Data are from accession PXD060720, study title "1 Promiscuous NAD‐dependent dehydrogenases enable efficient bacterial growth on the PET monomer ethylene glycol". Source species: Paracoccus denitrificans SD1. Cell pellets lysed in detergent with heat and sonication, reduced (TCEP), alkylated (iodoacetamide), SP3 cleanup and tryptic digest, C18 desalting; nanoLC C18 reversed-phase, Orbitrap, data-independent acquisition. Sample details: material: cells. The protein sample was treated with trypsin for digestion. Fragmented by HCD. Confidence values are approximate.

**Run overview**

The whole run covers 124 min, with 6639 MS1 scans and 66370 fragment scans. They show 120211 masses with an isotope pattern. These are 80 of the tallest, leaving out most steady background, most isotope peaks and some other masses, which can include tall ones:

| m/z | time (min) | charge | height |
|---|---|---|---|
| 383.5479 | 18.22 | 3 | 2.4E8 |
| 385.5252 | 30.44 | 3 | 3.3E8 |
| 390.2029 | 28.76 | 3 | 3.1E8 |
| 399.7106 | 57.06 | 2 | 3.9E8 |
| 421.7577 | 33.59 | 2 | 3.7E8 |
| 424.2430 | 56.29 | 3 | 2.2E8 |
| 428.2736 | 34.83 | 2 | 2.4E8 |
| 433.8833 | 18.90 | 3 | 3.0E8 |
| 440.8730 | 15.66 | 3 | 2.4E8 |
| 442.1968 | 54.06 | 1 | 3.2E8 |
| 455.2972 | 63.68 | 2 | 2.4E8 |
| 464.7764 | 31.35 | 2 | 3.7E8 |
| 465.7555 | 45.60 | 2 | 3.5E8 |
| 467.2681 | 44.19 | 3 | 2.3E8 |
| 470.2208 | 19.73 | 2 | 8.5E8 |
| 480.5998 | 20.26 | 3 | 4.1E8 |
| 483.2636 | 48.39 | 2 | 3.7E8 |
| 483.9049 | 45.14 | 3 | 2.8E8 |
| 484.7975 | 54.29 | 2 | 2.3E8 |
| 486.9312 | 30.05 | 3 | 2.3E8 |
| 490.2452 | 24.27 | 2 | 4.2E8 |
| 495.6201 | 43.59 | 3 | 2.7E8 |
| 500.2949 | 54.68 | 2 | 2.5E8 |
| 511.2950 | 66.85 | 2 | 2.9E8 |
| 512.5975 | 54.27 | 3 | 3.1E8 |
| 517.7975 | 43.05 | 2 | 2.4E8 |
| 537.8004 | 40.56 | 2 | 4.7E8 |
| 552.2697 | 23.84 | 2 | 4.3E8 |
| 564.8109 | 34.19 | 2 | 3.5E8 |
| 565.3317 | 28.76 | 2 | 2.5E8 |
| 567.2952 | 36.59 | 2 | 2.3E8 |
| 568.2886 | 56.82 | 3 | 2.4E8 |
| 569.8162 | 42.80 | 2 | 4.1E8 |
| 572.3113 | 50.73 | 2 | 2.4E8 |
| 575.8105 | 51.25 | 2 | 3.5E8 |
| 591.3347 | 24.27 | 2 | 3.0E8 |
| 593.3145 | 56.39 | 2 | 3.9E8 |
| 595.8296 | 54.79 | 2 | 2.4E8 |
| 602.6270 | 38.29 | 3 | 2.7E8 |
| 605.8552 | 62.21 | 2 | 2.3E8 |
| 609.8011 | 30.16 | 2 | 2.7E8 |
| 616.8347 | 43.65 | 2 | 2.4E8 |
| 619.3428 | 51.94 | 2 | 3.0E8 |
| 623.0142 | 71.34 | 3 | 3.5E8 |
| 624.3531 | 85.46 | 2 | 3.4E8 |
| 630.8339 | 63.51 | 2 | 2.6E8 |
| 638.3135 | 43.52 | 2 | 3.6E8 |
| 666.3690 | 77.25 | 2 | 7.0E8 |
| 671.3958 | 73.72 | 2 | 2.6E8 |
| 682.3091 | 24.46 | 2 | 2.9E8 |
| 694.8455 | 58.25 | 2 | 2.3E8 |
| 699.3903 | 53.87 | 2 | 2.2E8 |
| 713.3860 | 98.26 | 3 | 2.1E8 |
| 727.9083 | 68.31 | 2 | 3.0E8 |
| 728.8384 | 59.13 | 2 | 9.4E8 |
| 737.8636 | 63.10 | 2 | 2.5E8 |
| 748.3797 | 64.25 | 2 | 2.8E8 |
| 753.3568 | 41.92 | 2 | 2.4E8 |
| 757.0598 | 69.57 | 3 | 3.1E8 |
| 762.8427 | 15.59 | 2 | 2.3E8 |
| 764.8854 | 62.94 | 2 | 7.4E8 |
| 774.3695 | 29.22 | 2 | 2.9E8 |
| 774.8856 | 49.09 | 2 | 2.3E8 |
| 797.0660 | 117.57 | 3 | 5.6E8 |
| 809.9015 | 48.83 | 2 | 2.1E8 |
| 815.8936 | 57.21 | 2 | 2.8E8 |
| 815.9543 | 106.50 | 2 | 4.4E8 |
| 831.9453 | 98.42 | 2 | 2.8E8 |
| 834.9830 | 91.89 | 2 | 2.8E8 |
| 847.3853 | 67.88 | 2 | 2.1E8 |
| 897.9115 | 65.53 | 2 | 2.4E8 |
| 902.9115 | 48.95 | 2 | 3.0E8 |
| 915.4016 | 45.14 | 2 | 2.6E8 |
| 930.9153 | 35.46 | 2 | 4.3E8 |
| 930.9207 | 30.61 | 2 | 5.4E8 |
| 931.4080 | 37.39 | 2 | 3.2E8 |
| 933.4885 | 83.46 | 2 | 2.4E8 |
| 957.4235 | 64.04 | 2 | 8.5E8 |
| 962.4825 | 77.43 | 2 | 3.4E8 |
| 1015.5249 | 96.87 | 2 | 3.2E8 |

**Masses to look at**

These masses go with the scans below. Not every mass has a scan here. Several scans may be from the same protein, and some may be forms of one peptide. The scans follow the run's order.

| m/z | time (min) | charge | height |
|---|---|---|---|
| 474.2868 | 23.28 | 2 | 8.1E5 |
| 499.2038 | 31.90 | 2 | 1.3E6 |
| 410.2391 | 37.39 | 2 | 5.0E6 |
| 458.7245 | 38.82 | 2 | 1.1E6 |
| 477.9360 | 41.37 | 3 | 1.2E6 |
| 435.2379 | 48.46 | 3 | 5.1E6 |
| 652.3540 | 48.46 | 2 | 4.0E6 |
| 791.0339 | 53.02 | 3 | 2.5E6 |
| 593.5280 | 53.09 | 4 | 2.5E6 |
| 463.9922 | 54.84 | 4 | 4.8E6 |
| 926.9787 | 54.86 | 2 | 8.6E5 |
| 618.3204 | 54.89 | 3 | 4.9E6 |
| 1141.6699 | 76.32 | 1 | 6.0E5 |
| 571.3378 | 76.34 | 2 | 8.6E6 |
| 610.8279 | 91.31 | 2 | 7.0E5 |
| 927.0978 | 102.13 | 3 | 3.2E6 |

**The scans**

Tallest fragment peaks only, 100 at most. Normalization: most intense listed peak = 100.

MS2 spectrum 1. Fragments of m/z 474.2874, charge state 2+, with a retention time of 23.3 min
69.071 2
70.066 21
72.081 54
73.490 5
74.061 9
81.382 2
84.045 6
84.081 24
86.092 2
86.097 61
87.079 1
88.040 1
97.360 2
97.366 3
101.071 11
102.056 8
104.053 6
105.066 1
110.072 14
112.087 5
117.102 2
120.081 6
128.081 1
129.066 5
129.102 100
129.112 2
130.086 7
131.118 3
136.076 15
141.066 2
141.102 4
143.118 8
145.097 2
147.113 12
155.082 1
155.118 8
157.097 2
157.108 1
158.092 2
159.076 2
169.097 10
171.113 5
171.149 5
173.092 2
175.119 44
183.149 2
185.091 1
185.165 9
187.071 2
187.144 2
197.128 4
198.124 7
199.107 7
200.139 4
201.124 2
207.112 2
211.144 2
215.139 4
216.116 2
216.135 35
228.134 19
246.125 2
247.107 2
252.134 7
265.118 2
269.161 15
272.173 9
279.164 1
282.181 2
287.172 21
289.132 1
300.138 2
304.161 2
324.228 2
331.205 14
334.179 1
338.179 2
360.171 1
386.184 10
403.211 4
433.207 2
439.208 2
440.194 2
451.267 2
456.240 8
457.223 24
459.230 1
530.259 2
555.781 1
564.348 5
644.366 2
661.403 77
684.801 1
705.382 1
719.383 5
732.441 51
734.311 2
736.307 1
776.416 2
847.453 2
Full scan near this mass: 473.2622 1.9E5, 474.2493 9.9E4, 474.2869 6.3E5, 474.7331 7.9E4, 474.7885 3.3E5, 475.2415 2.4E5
Fragment annotation:
* 175.12 = y1 +R
* 338.18 = y2 +Y
* 451.27 = y3 +I
* 564.35 = y4 +L
* 661.40 = y5 +P
* 331.21 = y5^2
* 732.44 = y6 +A
* 216.14 = b2 +SK
* 287.17 = b3 +A
* 157.11 = y1-18
* 158.09 = y1-17
* 198.12 = b2-18
* 199.11 = b2-17
* 269.16 = b3-18
* 141.10 = int. AP-28
* 169.10 = int. AP
* 183.15 = int. PL-28
* 200.14 = int. KA
* 211.14 = int. PL
* 282.18 = int. APL
* 324.23 = int. PLI
* 70.07 = immonium P
* 84.08 = immonium K-17
* 86.10 = immonium L/I
* 112.09 = immonium R-17
* 136.08 = immonium Y
Putative peptide: SKAPLIYR, very strong
Source protein: Isoleucine--tRNA ligase (ileS, A1B835)

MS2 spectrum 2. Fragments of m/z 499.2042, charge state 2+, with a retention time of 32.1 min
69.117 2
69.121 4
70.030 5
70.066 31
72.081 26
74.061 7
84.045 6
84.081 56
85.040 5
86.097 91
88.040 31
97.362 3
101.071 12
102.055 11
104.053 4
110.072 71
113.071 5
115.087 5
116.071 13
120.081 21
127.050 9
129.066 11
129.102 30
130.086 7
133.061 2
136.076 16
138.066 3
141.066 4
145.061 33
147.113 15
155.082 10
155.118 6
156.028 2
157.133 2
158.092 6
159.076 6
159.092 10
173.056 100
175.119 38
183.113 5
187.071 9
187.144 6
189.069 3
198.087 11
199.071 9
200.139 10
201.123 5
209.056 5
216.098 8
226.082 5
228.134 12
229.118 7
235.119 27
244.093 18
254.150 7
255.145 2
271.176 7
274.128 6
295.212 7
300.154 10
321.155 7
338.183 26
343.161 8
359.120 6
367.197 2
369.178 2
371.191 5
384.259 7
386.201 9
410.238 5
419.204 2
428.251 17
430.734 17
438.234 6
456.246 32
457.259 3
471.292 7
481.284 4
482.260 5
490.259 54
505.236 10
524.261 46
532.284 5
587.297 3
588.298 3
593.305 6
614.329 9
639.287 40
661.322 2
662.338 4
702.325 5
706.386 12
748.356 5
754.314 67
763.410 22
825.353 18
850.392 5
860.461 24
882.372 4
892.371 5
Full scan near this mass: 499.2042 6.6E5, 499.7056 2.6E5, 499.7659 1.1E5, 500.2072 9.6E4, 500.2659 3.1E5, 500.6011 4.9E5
Fragment annotation:
* 175.12 = y1 +R
* 338.18 = y2 +Y
* 524.26 = y3 +W
* 639.29 = y4 +D
* 754.31 = y5 +D
* 825.35 = y6 +A
* 882.37 = y7 +G
* 173.06 = b2 +DG
* 244.09 = b3 +A
* 359.12 = b4 +D
* 158.09 = y1-17
* 321.16 = y2-17
* 226.08 = b3-18
* 88.04 = a1
* 145.06 = a2
* 216.10 = a3
* 136.08 = immonium Y
* 159.09 = immonium W
Putative peptide: DGADDWYR, very strong
Source protein: Isoleucine--tRNA ligase (ileS, A1B835)
Looks chimeric with: RFDLSESGVSNER [z=3] - b3 419.20, y4 505.24, b4 532.28, y6 661.32, y7 748.36

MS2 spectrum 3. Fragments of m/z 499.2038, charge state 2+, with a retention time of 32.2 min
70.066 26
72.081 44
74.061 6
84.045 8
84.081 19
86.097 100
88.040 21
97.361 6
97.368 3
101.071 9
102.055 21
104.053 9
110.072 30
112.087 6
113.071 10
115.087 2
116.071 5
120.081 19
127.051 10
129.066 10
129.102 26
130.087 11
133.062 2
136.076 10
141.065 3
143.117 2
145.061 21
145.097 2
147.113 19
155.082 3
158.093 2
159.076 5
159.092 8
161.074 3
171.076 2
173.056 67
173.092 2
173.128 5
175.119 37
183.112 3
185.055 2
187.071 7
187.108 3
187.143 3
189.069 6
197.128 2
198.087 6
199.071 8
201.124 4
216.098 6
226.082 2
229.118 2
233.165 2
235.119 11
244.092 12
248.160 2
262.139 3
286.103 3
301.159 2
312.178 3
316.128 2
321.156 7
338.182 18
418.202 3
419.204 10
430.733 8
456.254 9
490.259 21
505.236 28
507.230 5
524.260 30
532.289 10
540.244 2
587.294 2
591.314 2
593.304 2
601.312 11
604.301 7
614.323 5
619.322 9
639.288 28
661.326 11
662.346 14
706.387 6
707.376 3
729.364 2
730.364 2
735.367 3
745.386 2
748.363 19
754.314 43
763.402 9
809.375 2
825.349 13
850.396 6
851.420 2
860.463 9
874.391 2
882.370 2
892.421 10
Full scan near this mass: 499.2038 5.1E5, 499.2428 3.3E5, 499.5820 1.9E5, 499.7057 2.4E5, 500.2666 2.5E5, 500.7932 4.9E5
The same precursor as scan 2 and at about the same time. The peaks in common include that scan's b3, y1, y2, y3, y4, y5, y6 and y7.
Fragment annotation:
* 175.12 = y1 +R
* 338.18 = y2 +Y
* 524.26 = y3 +W
* 639.29 = y4 +D
* 754.31 = y5 +D
* 825.35 = y6 +A
* 882.37 = y7 +G
* 173.06 = b2 +DG
* 244.09 = b3 +A
* 158.09 = y1-17
* 321.16 = y2-17
* 507.23 = y3-17
* 226.08 = b3-18
* 88.04 = a1
* 145.06 = a2
* 216.10 = a3
* 112.09 = immonium R-17
* 136.08 = immonium Y
* 159.09 = immonium W
Putative peptide: DGADDWYR, very strong
Source protein: Isoleucine--tRNA ligase (ileS, A1B835)
Looks chimeric with: RFDLSESGVSNER [z=3] - y3 418.20, b3 419.20, y4 505.24, b4 532.29, y5 604.30, b5 619.32, y6 661.33, b6 748.36

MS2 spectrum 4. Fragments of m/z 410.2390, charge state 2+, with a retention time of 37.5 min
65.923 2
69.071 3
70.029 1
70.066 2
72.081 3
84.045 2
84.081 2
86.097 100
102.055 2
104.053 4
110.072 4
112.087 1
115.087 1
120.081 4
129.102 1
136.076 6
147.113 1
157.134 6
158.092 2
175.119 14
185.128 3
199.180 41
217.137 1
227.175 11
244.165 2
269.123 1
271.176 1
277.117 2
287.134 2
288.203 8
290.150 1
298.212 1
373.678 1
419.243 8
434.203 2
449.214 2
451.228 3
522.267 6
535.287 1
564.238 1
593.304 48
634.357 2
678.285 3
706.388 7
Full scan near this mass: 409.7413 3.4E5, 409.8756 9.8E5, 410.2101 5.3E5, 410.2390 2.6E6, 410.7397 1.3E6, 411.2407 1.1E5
Fragment annotation:
* 175.12 = y1 +R
* 451.23 = y3 +FE
* 522.27 = y4 +A
* 593.30 = y5 +A
* 706.39 = y6 +I
* 227.18 = b2 +II
* 298.21 = b3 +A
* 158.09 = y1-17
* 287.13 = y2-17
* 434.20 = y3-17
* 199.18 = a2
* 157.13 = int. IA-28
* 185.13 = int. IA
* 277.12 = int. FE
* 290.15 = int. AAF
* 84.05 = immonium E-18
* 86.10 = immonium L/I
* 102.06 = immonium E
* 112.09 = immonium R-17
* 120.08 = immonium F
Putative peptide: IIAAFER, very strong
Source protein: Isoleucine--tRNA ligase (ileS, A1B835)

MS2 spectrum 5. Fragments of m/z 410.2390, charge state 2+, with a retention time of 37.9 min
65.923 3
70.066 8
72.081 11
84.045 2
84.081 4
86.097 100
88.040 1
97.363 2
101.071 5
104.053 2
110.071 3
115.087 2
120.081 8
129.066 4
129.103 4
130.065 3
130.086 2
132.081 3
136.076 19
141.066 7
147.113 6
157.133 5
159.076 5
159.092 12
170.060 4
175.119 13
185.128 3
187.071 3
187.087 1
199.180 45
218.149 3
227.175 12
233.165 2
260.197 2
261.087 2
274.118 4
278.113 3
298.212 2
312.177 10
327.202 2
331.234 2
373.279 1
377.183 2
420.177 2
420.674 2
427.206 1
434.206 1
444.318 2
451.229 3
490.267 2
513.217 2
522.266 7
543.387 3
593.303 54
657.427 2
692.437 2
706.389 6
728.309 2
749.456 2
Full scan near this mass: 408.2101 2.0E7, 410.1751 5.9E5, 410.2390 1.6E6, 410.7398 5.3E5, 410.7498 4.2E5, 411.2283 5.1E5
Same precursor as scan 4 and at about the same time. Recurring here: that scan's b2, b3, y1, y3, y4, y5 and y6.
Fragment annotation:
* 175.12 = y1 +R
* 451.23 = y3 +FE
* 522.27 = y4 +A
* 593.30 = y5 +A
* 706.39 = y6 +I
* 227.18 = b2 +II
* 298.21 = b3 +A
* 434.21 = y3-17
* 199.18 = a2
* 157.13 = int. IA-28
* 185.13 = int. IA
* 84.05 = immonium E-18
* 86.10 = immonium L/I
* 120.08 = immonium F
Putative peptide: IIAAFER, very strong
Source protein: Isoleucine--tRNA ligase (ileS, A1B835)

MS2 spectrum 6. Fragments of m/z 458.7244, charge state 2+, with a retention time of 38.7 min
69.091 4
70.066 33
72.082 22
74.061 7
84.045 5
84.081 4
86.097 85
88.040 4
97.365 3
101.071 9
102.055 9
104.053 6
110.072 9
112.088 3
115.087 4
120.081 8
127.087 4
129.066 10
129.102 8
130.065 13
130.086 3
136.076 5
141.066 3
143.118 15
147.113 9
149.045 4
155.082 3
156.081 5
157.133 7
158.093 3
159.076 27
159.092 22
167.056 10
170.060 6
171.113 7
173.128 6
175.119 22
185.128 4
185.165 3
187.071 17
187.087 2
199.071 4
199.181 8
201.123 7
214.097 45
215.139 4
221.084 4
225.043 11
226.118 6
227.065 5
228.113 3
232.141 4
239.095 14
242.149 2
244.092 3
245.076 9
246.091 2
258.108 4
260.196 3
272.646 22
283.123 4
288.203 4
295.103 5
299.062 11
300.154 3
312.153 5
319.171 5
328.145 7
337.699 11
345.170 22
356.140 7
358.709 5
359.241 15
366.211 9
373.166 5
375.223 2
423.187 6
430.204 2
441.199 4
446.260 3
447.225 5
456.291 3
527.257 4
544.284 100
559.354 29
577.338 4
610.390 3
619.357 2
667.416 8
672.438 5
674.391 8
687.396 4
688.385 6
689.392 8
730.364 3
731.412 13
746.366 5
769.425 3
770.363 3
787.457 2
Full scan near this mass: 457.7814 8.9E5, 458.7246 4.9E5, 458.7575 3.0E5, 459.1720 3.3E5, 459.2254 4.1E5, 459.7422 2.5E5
Fragment annotation:
* 175.12 = y1 +R
* 232.14 = y2 +G
* 319.17 = y3 +S
* 544.28 = y5 +PQ
* 272.65 = y5^2
* 730.36 = y6 +W
* 373.17 = b2 +WW
* 158.09 = y1-17
* 430.20 = y4-17
* 527.26 = y5-17
* 345.17 = a2
* 70.07 = immonium P
* 84.05 = immonium Q-17
* 101.07 = immonium Q
* 112.09 = immonium R-17
* 159.09 = immonium W
Putative peptide: WWPQSGR, very strong
Source protein: Isoleucine--tRNA ligase (ileS, A1B835)
Looks chimeric with: GAEVIADLK [z=2] - b2 129.07, y1 147.11, b3 258.11, y2 260.20, y3 375.22, y4 446.26, y7 787.46

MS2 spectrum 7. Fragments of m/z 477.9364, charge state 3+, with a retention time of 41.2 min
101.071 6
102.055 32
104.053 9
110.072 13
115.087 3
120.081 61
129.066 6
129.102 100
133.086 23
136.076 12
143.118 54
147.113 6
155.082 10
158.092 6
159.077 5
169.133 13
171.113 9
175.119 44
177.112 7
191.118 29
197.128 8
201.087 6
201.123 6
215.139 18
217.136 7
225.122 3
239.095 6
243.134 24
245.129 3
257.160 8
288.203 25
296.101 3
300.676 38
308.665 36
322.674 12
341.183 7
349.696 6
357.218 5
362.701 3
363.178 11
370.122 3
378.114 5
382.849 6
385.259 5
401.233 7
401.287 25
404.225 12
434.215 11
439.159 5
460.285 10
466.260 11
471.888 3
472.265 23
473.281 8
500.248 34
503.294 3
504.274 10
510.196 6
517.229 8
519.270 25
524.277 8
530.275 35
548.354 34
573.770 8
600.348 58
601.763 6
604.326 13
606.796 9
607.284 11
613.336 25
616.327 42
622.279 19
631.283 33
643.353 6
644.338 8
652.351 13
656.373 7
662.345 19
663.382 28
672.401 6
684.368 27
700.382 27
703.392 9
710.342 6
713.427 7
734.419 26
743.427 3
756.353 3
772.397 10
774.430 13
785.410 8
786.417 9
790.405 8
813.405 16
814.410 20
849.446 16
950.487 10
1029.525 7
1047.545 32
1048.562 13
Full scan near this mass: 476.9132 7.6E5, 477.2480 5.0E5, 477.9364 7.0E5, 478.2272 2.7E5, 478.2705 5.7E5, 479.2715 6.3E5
Fragment annotation:
* 175.12 = y1 +R
* 288.20 = y2 +L
* 401.29 = y3 +L
* 548.35 = y4 +F
* 663.38 = y5 +D
* 734.42 = y6 +A
* 849.45 = y7 +D
* 950.49 = y8 +T
* 1047.55 = y9 +P
* 524.28 = y9^2
* 652.35 = y12^2 +GAK
* 257.16 = b3 +KGA
* 385.26 = b4 +K
* 349.70 = b7^2 +PTD
* 158.09 = y1-17
* 643.35 = y12-18^2
* 120.08 = b3-18^2
* 341.18 = b7-17^2
* 434.22 = b9-17^2
* 472.27 = precursor-17^3
Putative peptide: KGAKPTDADFLLR, very strong
Source protein: Isoleucine--tRNA ligase (ileS, A1B835)
Looks chimeric with: AFGEDHAVMGGLAR [z=3] - y5 473.28, y6 604.33, y7 703.39, y8 774.43

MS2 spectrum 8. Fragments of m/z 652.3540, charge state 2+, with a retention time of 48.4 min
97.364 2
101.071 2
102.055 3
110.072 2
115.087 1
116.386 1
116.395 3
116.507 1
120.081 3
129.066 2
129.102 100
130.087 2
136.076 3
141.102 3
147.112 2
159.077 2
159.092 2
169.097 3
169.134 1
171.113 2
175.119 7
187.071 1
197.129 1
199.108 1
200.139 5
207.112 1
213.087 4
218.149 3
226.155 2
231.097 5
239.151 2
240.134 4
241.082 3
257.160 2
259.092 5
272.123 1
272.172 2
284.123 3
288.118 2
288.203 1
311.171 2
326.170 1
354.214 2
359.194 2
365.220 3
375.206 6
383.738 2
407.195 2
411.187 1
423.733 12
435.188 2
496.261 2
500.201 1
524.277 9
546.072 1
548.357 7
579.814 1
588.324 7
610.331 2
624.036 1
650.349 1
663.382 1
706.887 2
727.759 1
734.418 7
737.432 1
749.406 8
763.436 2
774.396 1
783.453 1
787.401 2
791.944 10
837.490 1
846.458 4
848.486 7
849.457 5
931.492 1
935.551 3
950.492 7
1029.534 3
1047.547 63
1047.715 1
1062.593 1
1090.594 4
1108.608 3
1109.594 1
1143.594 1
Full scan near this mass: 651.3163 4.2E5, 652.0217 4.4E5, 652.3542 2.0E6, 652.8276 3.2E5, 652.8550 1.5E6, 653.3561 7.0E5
Relative to scan 7, the neutral mass is about 128.09 Da lighter. Shared peaks include that scan's y1, y2, y4, y5, y6, y8, y9 and y9^2. Shifted by that mass: that scan's b3 to 129.07 (b2 here), b4 to 257.16 (b3 here).
Fragment annotation:
* 175.12 = y1 +R
* 288.20 = y2 +L
* 548.36 = y4 +FL
* 663.38 = y5 +D
* 734.42 = y6 +A
* 950.49 = y8 +TD
* 1047.55 = y9 +P
* 524.28 = y9^2
* 588.32 = y10^2 +K
* 129.07 = b2 +GA
* 257.16 = b3 +K
* 354.21 = b4 +P
* 1029.53 = y9-18
* 579.81 = y10-17^2
* 239.15 = b3-18
* 240.13 = b3-17
* 101.07 = a2
* 288.12 = int. TDA
* 500.20 = int. PTDAD
* 120.08 = immonium F
Putative peptide: GAKPTDADFLLR, very strong
Source protein: Isoleucine--tRNA ligase (ileS, A1B835)

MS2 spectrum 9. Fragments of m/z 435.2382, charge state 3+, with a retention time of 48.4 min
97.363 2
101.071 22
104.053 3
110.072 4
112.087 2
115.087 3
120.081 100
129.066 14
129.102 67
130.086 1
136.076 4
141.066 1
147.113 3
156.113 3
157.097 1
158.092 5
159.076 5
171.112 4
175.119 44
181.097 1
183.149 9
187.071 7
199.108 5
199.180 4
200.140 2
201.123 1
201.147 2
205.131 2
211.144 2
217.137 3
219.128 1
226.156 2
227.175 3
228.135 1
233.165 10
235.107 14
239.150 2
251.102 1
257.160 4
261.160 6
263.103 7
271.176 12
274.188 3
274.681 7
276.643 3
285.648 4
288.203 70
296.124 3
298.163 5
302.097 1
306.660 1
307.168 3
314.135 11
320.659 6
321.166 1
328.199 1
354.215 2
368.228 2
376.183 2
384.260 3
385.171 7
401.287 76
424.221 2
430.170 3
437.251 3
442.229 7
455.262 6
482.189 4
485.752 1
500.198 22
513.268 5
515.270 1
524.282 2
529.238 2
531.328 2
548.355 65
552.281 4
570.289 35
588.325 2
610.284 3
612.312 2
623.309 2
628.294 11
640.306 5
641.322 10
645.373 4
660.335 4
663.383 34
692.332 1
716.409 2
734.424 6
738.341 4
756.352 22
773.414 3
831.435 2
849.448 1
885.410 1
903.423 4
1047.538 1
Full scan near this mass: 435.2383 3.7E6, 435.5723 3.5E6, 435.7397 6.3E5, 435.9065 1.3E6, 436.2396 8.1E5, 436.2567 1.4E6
Same neutral mass as scan 8, in a different charge state and at about the same time. Recurring here: that scan's y1, y2, y4, y5, y6, y9, y9^2 and y10^2.
Fragment annotation:
* 175.12 = y1 +R
* 288.20 = y2 +L
* 401.29 = y3 +L
* 201.15 = y3^2
* 548.36 = y4 +F
* 274.68 = y4^2
* 663.38 = y5 +D
* 734.42 = y6 +A
* 849.45 = y7 +D
* 1047.54 = y9 +PT
* 524.28 = y9^2
* 588.33 = y10^2 +K
* 129.07 = b2 +GA
* 257.16 = b3 +K
* 354.22 = b4 +P
* 455.26 = b5 +T
* 228.14 = b5^2
* 570.29 = b6 +D
* 285.65 = b6^2
* 641.32 = b7 +A
* 321.17 = b7^2
* 756.35 = b8 +D
* 903.42 = b9 +F
* 158.09 = y1-17
* 271.18 = y2-17
* 384.26 = y3-17
* 531.33 = y4-17
* 645.37 = y5-18
* 716.41 = y6-18
* 831.44 = y7-18
* 515.27 = y9-18^2
* 239.15 = b3-18
* 120.08 = b3-18^2
* 437.25 = b5-18
* 219.13 = b5-18^2
* 552.28 = b6-18
* 276.64 = b6-18^2
* 623.31 = b7-18
* 738.34 = b8-18
* 885.41 = b9-18
* 101.07 = a2
* 159.08 = int. DA-28
* 171.11 = int. PT-28
* 181.10 = int. PT-18
* 187.07 = int. DA
* 199.11 = int. PT
* 199.18 = int. LL-28
* 200.14 = int. AK
* 226.16 = int. KP
* 227.18 = int. LL
* 233.17 = int. FL-28
* 235.11 = int. DF-28
* 261.16 = int. FL
* 263.10 = int. DF
* 296.12 = int. PTD-18
* 302.10 = int. DAD
* 314.14 = int. PTD
* 385.17 = int. PTDA
* 442.23 = int. KPTD
* 500.20 = int. PTDAD
* 112.09 = immonium R-17
Putative peptide: GAKPTDADFLLR, very strong
Source protein: Isoleucine--tRNA ligase (ileS, A1B835)

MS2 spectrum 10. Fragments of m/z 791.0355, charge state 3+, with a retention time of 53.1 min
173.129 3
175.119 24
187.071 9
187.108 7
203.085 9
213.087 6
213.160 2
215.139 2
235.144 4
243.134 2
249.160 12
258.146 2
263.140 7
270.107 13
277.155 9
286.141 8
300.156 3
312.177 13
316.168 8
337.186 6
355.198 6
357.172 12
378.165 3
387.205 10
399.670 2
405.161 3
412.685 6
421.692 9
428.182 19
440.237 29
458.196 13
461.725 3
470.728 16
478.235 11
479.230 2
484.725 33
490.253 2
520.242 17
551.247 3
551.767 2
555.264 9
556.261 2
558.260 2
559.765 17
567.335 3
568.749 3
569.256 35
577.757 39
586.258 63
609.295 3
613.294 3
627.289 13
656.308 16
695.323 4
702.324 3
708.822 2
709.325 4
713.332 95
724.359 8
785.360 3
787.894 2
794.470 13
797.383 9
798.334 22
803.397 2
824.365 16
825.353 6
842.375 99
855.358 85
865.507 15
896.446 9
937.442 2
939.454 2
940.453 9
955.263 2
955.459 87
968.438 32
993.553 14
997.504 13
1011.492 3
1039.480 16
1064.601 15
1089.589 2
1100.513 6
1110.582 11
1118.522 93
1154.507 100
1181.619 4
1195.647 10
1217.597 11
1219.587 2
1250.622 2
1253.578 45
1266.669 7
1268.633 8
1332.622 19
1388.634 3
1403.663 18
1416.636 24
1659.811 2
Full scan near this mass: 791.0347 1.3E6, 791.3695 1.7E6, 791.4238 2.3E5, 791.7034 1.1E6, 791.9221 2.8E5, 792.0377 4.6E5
Fragment annotation:
* 175.12 = y1 +R
* 312.18 = y2 +H
* 440.24 = y3 +Q
* 555.26 = y4 +D
* 656.31 = y5 +T
* 713.33 = y6 +G
* 357.17 = y6^2
* 842.38 = y7 +E
* 421.69 = y7^2
* 955.46 = y8 +L
* 478.24 = y8^2
* 1118.52 = y9 +Y
* 559.77 = y9^2
* 1217.60 = y10 +V
* 609.30 = y10^2
* 1332.62 = y11 +D
* 1403.66 = y12 +A
* 702.32 = y12^2
* 458.20 = b4
* 586.26 = b6 +GA
* 798.33 = b8 +PD
* 399.67 = b8^2
* 855.36 = b9 +G
* 428.18 = b9^2
* 968.44 = b10 +I
* 484.73 = b10^2
* 1039.48 = b11 +A
* 520.24 = b11^2
* 1154.51 = b12 +D
* 577.76 = b12^2
* 1253.58 = b13 +V
* 627.29 = b13^2
* 1416.64 = b14 +Y
* 708.82 = b14^2
* 695.32 = y6-18
* 824.37 = y7-18
* 825.35 = y7-17
* 412.69 = y7-18^2
* 937.44 = y8-18
* 1100.51 = y9-18
* 551.25 = y9-17^2
* 568.75 = b12-18^2
* 558.26 = a6
* 940.45 = a10
* 1011.49 = a11
* 785.36 = precursor-17^3
* 187.07 = int. AD
* 213.09 = int. PD
* 215.14 = int. LE-28
* 235.14 = int. VY-28
* 243.13 = int. LE
* 249.16 = int. YL-28
* 263.14 = int. VY
* 270.11 = int. PDG
* 277.16 = int. YL
* 286.14 = int. DGI
* 300.16 = int. IAD
* 378.17 = int. DVY
* 569.26 = int. PDGIAD
* 709.33 = b14^2 iso1
Putative peptide: DRADGAPDGIADVYLEGTDQHR, very strong
Source protein: Isoleucine--tRNA ligase (ileS, A1B835)
Looks chimeric with: MAIAMAQAGGIGVVHR [z=2] - b2 203.09, b3 316.17, b4 387.21, y5 567.34, y10 993.55, y11 1064.60, y13 1266.67

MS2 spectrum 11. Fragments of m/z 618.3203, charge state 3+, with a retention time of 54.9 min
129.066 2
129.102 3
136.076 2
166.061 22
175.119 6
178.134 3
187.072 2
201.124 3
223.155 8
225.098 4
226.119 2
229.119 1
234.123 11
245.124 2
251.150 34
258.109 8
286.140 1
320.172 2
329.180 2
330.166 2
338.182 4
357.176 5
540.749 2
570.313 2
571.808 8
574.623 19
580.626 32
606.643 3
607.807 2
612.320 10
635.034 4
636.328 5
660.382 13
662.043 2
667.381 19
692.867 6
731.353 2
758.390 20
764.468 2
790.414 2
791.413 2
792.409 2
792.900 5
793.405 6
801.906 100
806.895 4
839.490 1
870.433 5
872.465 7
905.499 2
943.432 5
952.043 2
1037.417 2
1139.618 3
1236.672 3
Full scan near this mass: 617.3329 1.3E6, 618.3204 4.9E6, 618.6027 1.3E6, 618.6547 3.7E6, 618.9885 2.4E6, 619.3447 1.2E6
Fragment annotation:
* 175.12 = y1 +R
* 660.38 = y5
* 872.47 = y7 +PD
* 571.81 = y9^2 +NR
* 636.33 = y10^2 +E
* 692.87 = y11^2 +I
* 758.39 = y12^2 +M
* 801.91 = y13^2 +S
* 870.43 = y14^2 +H
* 580.63 = y14^3
* 251.15 = b2 +IH
* 338.18 = b3 +S
* 245.12 = y2-17
* 792.90 = y13-18^2
* 320.17 = b3-18
* 731.35 = b12-17^2
* 223.16 = a2
* 612.32 = precursor-18^3
* 201.12 = int. LS
* 225.10 = int. HS
* 357.18 = int. IEN
* 793.41 = y13-18^2 iso1
Putative peptide: IHSMIENRPDWVLSR, very strong
Source protein: Isoleucine--tRNA ligase (ileS, A1B835)

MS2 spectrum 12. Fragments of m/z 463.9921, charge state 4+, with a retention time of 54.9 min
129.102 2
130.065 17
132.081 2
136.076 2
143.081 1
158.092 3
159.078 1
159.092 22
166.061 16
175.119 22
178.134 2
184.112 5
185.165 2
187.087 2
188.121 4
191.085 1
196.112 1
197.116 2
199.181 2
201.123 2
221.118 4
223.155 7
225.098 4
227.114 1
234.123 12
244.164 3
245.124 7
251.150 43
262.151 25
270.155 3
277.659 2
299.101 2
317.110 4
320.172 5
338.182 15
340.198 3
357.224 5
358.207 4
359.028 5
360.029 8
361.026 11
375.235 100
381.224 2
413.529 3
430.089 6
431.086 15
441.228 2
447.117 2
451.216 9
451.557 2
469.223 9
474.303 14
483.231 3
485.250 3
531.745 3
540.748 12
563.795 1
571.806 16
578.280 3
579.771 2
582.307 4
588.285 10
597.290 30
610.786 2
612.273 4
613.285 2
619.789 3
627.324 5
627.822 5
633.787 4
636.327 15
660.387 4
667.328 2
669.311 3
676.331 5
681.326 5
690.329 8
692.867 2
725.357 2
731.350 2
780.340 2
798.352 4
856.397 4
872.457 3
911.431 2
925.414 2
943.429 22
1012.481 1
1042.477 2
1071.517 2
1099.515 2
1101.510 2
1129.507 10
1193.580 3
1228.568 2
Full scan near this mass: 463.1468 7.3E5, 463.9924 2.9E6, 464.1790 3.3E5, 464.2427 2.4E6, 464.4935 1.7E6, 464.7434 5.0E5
Same neutral mass as scan 11, in a different charge state and at about the same time. Recurring here: that scan's b2, b3, y1, y5, y7, y9^2, y10^2 and y11^2.
Fragment annotation:
* 175.12 = y1 +R
* 262.15 = y2 +S
* 375.24 = y3 +L
* 188.12 = y3^2
* 474.30 = y4 +V
* 660.39 = y5 +W
* 872.46 = y7 +PD
* 571.81 = y9^2 +NR
* 636.33 = y10^2 +E
* 692.87 = y11^2 +I
* 251.15 = b2 +IH
* 338.18 = b3 +S
* 469.22 = b4 +M
* 582.31 = b5 +I
* 1193.58 = b10
* 597.29 = b10^2
* 690.33 = b11^2 +W
* 158.09 = y1-17
* 245.12 = y2-17
* 357.22 = y3-18
* 358.21 = y3-17
* 627.32 = y10-18^2
* 320.17 = b3-18
* 451.22 = b4-18
* 588.29 = b10-18^2
* 681.33 = b11-18^2
* 731.35 = b12-17^2
* 223.16 = a2
* 441.23 = a4
* 201.12 = int. LS
* 225.10 = int. HS
* 483.23 = int. NRPD
* 159.09 = immonium W
* 627.82 = y10-18^2 iso1
Putative peptide: IHSMIENRPDWVLSR, very strong
Source protein: Isoleucine--tRNA ligase (ileS, A1B835)

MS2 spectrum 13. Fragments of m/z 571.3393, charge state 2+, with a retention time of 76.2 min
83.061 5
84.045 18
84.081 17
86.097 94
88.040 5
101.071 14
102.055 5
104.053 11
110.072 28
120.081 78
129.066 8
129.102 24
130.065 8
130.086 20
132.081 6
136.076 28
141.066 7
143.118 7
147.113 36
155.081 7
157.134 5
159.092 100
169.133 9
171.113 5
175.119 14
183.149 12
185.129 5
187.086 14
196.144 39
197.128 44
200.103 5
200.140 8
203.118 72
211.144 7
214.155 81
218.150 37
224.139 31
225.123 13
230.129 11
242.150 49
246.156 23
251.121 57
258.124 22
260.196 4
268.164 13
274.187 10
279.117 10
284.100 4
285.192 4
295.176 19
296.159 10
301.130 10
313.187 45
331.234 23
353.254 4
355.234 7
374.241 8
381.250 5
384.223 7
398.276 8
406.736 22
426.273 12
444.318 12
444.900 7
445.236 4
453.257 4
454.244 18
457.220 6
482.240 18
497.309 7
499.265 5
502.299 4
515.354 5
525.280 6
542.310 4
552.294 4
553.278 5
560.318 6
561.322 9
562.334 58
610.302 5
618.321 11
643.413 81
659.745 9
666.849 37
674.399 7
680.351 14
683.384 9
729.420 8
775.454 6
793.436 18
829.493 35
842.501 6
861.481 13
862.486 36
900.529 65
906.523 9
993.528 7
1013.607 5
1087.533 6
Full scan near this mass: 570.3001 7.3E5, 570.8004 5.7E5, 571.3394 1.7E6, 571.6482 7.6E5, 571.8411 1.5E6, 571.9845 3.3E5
Fragment annotation:
* 147.11 = y1 +K
* 218.15 = y2 +A
* 331.23 = y3 +L
* 444.32 = y4 +L
* 515.35 = y5 +A
* 643.41 = y7 +AG
* 829.49 = y8 +W
* 900.53 = y9 +A
* 1013.61 = y10 +L
* 242.15 = b2 +QL
* 313.19 = b3 +A
* 499.27 = b4 +W
* 129.10 = y1-18
* 130.09 = y1-17
* 200.14 = y2-18
* 406.74 = y8-17^2
* 224.14 = b2-18
* 225.12 = b2-17
* 295.18 = b3-18
* 296.16 = b3-17
* 482.24 = b4-17
* 552.29 = b5-18
* 553.28 = b5-17
* 610.30 = b6-17
* 680.35 = b7-18
* 793.44 = b8-18
* 906.52 = b9-18
* 101.07 = a1
* 214.16 = a2
* 285.19 = a3
* 562.33 = precursor-18^2
* 129.07 = int. AG
* 157.13 = int. LA-28
* 185.13 = int. LA
* 200.10 = int. AGA
* 230.13 = int. AW-28
* 258.12 = int. AW
* 355.23 = int. GALL
* 84.05 = immonium Q-17
* 84.08 = immonium K-17
* 86.10 = immonium L/I
* 159.09 = immonium W
Putative peptide: QLAWAGALLAK, very strong
Source protein: Isoleucine--tRNA ligase (ileS, A1B835)

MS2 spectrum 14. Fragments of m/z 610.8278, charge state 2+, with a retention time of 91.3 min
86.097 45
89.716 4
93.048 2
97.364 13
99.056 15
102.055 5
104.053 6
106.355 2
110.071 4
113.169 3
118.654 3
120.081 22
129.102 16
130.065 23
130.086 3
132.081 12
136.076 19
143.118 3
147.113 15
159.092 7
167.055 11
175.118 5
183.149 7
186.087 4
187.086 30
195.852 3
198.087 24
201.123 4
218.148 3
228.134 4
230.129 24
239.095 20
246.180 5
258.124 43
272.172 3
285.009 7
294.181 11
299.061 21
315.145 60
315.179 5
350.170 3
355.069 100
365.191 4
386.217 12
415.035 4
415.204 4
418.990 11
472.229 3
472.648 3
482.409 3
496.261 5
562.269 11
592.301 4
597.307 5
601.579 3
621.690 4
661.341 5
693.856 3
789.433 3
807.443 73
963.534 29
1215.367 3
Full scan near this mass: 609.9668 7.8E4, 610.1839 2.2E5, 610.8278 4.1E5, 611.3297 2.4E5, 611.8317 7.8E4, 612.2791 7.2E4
Fragment annotation:
* 147.11 = y1 +K
* 246.18 = y2 +V
* 496.26 = y4 +CF
* 597.31 = y5 +T
* 807.44 = y7 +PL
* 963.53 = y9 +GV
* 258.12 = b2 +AW
* 315.15 = b3 +G
* 129.10 = y1-18
* 130.09 = y1-17
* 789.43 = y7-18
* 230.13 = a2
* 415.20 = int. PLTC
* 562.27 = int. PLTCF
* 661.34 = int. PLTCFV
* 86.10 = immonium L/I
* 120.08 = immonium F
* 159.09 = immonium W
Putative peptide: AWGVPLTCFVK, strong
Source protein: Isoleucine--tRNA ligase (ileS, A1B835)

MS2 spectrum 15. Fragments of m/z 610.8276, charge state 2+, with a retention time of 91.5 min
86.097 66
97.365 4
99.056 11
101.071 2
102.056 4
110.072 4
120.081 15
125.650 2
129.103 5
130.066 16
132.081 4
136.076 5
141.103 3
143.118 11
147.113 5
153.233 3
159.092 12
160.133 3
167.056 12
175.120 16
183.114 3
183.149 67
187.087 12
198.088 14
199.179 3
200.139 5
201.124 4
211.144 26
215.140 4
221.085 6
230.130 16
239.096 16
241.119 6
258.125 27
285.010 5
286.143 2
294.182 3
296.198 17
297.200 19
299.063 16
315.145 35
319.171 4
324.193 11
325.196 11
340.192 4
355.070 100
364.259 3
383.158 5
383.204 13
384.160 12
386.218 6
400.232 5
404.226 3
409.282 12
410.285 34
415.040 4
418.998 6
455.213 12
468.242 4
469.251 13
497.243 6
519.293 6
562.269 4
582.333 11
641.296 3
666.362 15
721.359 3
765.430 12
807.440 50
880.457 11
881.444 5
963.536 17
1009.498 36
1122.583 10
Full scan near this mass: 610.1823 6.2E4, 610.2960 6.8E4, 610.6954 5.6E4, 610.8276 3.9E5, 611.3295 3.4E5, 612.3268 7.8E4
Same precursor as scan 14 and at about the same time. Shared peaks include scan 14's b2, b3, y1, y7 and y9.
Fragment annotation:
* 147.11 = y1 +K
* 807.44 = y7
* 404.23 = y7^2
* 963.54 = y9 +GV
* 258.13 = b2 +AW
* 315.15 = b3 +G
* 129.10 = y1-18
* 230.13 = a2
* 562.27 = int. PLTCF
* 86.10 = immonium L/I
* 120.08 = immonium F
* 159.09 = immonium W
Putative peptide: AWGVPLTCFVK, strong
Source protein: Isoleucine--tRNA ligase (ileS, A1B835)

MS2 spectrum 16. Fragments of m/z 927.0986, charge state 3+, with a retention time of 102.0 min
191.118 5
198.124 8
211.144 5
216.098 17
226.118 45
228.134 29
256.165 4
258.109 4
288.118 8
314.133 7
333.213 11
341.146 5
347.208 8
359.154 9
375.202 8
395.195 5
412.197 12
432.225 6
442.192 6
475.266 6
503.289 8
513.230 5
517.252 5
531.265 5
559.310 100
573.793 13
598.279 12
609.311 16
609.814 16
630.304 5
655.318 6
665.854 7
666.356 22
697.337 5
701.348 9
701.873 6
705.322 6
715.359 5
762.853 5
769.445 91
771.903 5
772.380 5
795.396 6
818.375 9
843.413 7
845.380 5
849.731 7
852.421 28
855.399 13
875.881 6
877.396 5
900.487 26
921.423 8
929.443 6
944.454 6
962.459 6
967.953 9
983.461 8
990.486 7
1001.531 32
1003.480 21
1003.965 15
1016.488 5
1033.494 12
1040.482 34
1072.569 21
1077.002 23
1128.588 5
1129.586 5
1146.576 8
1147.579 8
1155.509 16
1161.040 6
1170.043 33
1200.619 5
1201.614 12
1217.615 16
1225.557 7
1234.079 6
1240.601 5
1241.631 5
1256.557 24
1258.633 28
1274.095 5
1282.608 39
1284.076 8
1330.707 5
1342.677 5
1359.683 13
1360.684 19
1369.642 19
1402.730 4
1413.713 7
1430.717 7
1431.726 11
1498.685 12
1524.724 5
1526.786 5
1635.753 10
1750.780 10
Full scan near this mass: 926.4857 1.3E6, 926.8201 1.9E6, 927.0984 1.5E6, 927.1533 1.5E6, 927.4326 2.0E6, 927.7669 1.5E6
Fragment annotation:
* 503.29 = y5
* 666.36 = y6 +Y
* 795.40 = y7 +E
* 852.42 = y8 +G
* 983.46 = y9 +M
* 1040.48 = y10 +G
* 1155.51 = y11 +D
* 1256.56 = y12 +T
* 1369.64 = y13 +L
* 1498.69 = y14 +E
* 1635.75 = y15 +H
* 818.38 = y15^2
* 1750.78 = y16 +D
* 875.88 = y16^2
* 967.95 = y18^2 +AI
* 1077.00 = y20^2 +FA
* 1170.04 = y21^2 +W
* 1234.08 = y22^2 +Q
* 1282.61 = y23^2 +P
* 855.40 = y23^3
* 216.10 = b2 +NT
* 1161.04 = y21-18^2
* 1225.56 = y22-17^2
* 1274.10 = y23-17^2
* 921.42 = precursor-17^3
* 256.17 = int. AAI
* 412.20 = int. PQW
* 630.30 = int. PQWFA
Putative peptide: NTPQWFAAIDHELTDGMGEYGGTIR, very strong
Source protein: Isoleucine--tRNA ligase (ileS, A1B835)

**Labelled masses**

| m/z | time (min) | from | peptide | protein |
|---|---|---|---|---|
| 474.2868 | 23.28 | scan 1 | SKAPLIYR | ileS |
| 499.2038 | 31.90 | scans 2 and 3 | DGADDWYR | ileS |
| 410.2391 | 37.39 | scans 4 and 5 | IIAAFER | ileS |
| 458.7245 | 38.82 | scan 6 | WWPQSGR | ileS |
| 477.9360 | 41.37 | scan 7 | KGAKPTDADFLLR | ileS |
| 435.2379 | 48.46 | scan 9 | GAKPTDADFLLR | ileS |
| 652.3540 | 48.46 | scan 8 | GAKPTDADFLLR | ileS |
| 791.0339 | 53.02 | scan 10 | DRADGAPDGIADVYLEGTDQHR | ileS |
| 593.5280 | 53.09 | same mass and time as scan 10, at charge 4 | DRADGAPDGIADVYLEGTDQHR | ileS |
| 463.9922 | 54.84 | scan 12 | IHSMIENRPDWVLSR | ileS |
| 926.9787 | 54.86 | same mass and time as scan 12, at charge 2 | IHSMIENRPDWVLSR | ileS |
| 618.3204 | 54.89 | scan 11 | IHSMIENRPDWVLSR | ileS |
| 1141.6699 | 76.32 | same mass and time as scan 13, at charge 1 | QLAWAGALLAK | ileS |
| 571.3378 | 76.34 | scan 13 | QLAWAGALLAK | ileS |
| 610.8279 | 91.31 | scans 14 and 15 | AWGVPLTCFVK | ileS |
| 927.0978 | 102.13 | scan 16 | NTPQWFAAIDHELTDGMGEYGGTIR | ileS |

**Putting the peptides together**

- Scans 1, 2, 3, 4, 5, 6, 7, 8, 9, 10, 11, 12, 13, 14, 15 and 16: 11 peptides of Isoleucine--tRNA ligase (ileS, A1B835). These scans cover residues 429-439, 452-484, 497-503, 506-520, 523-546, 554-568 and 608-629 of its 987 residues.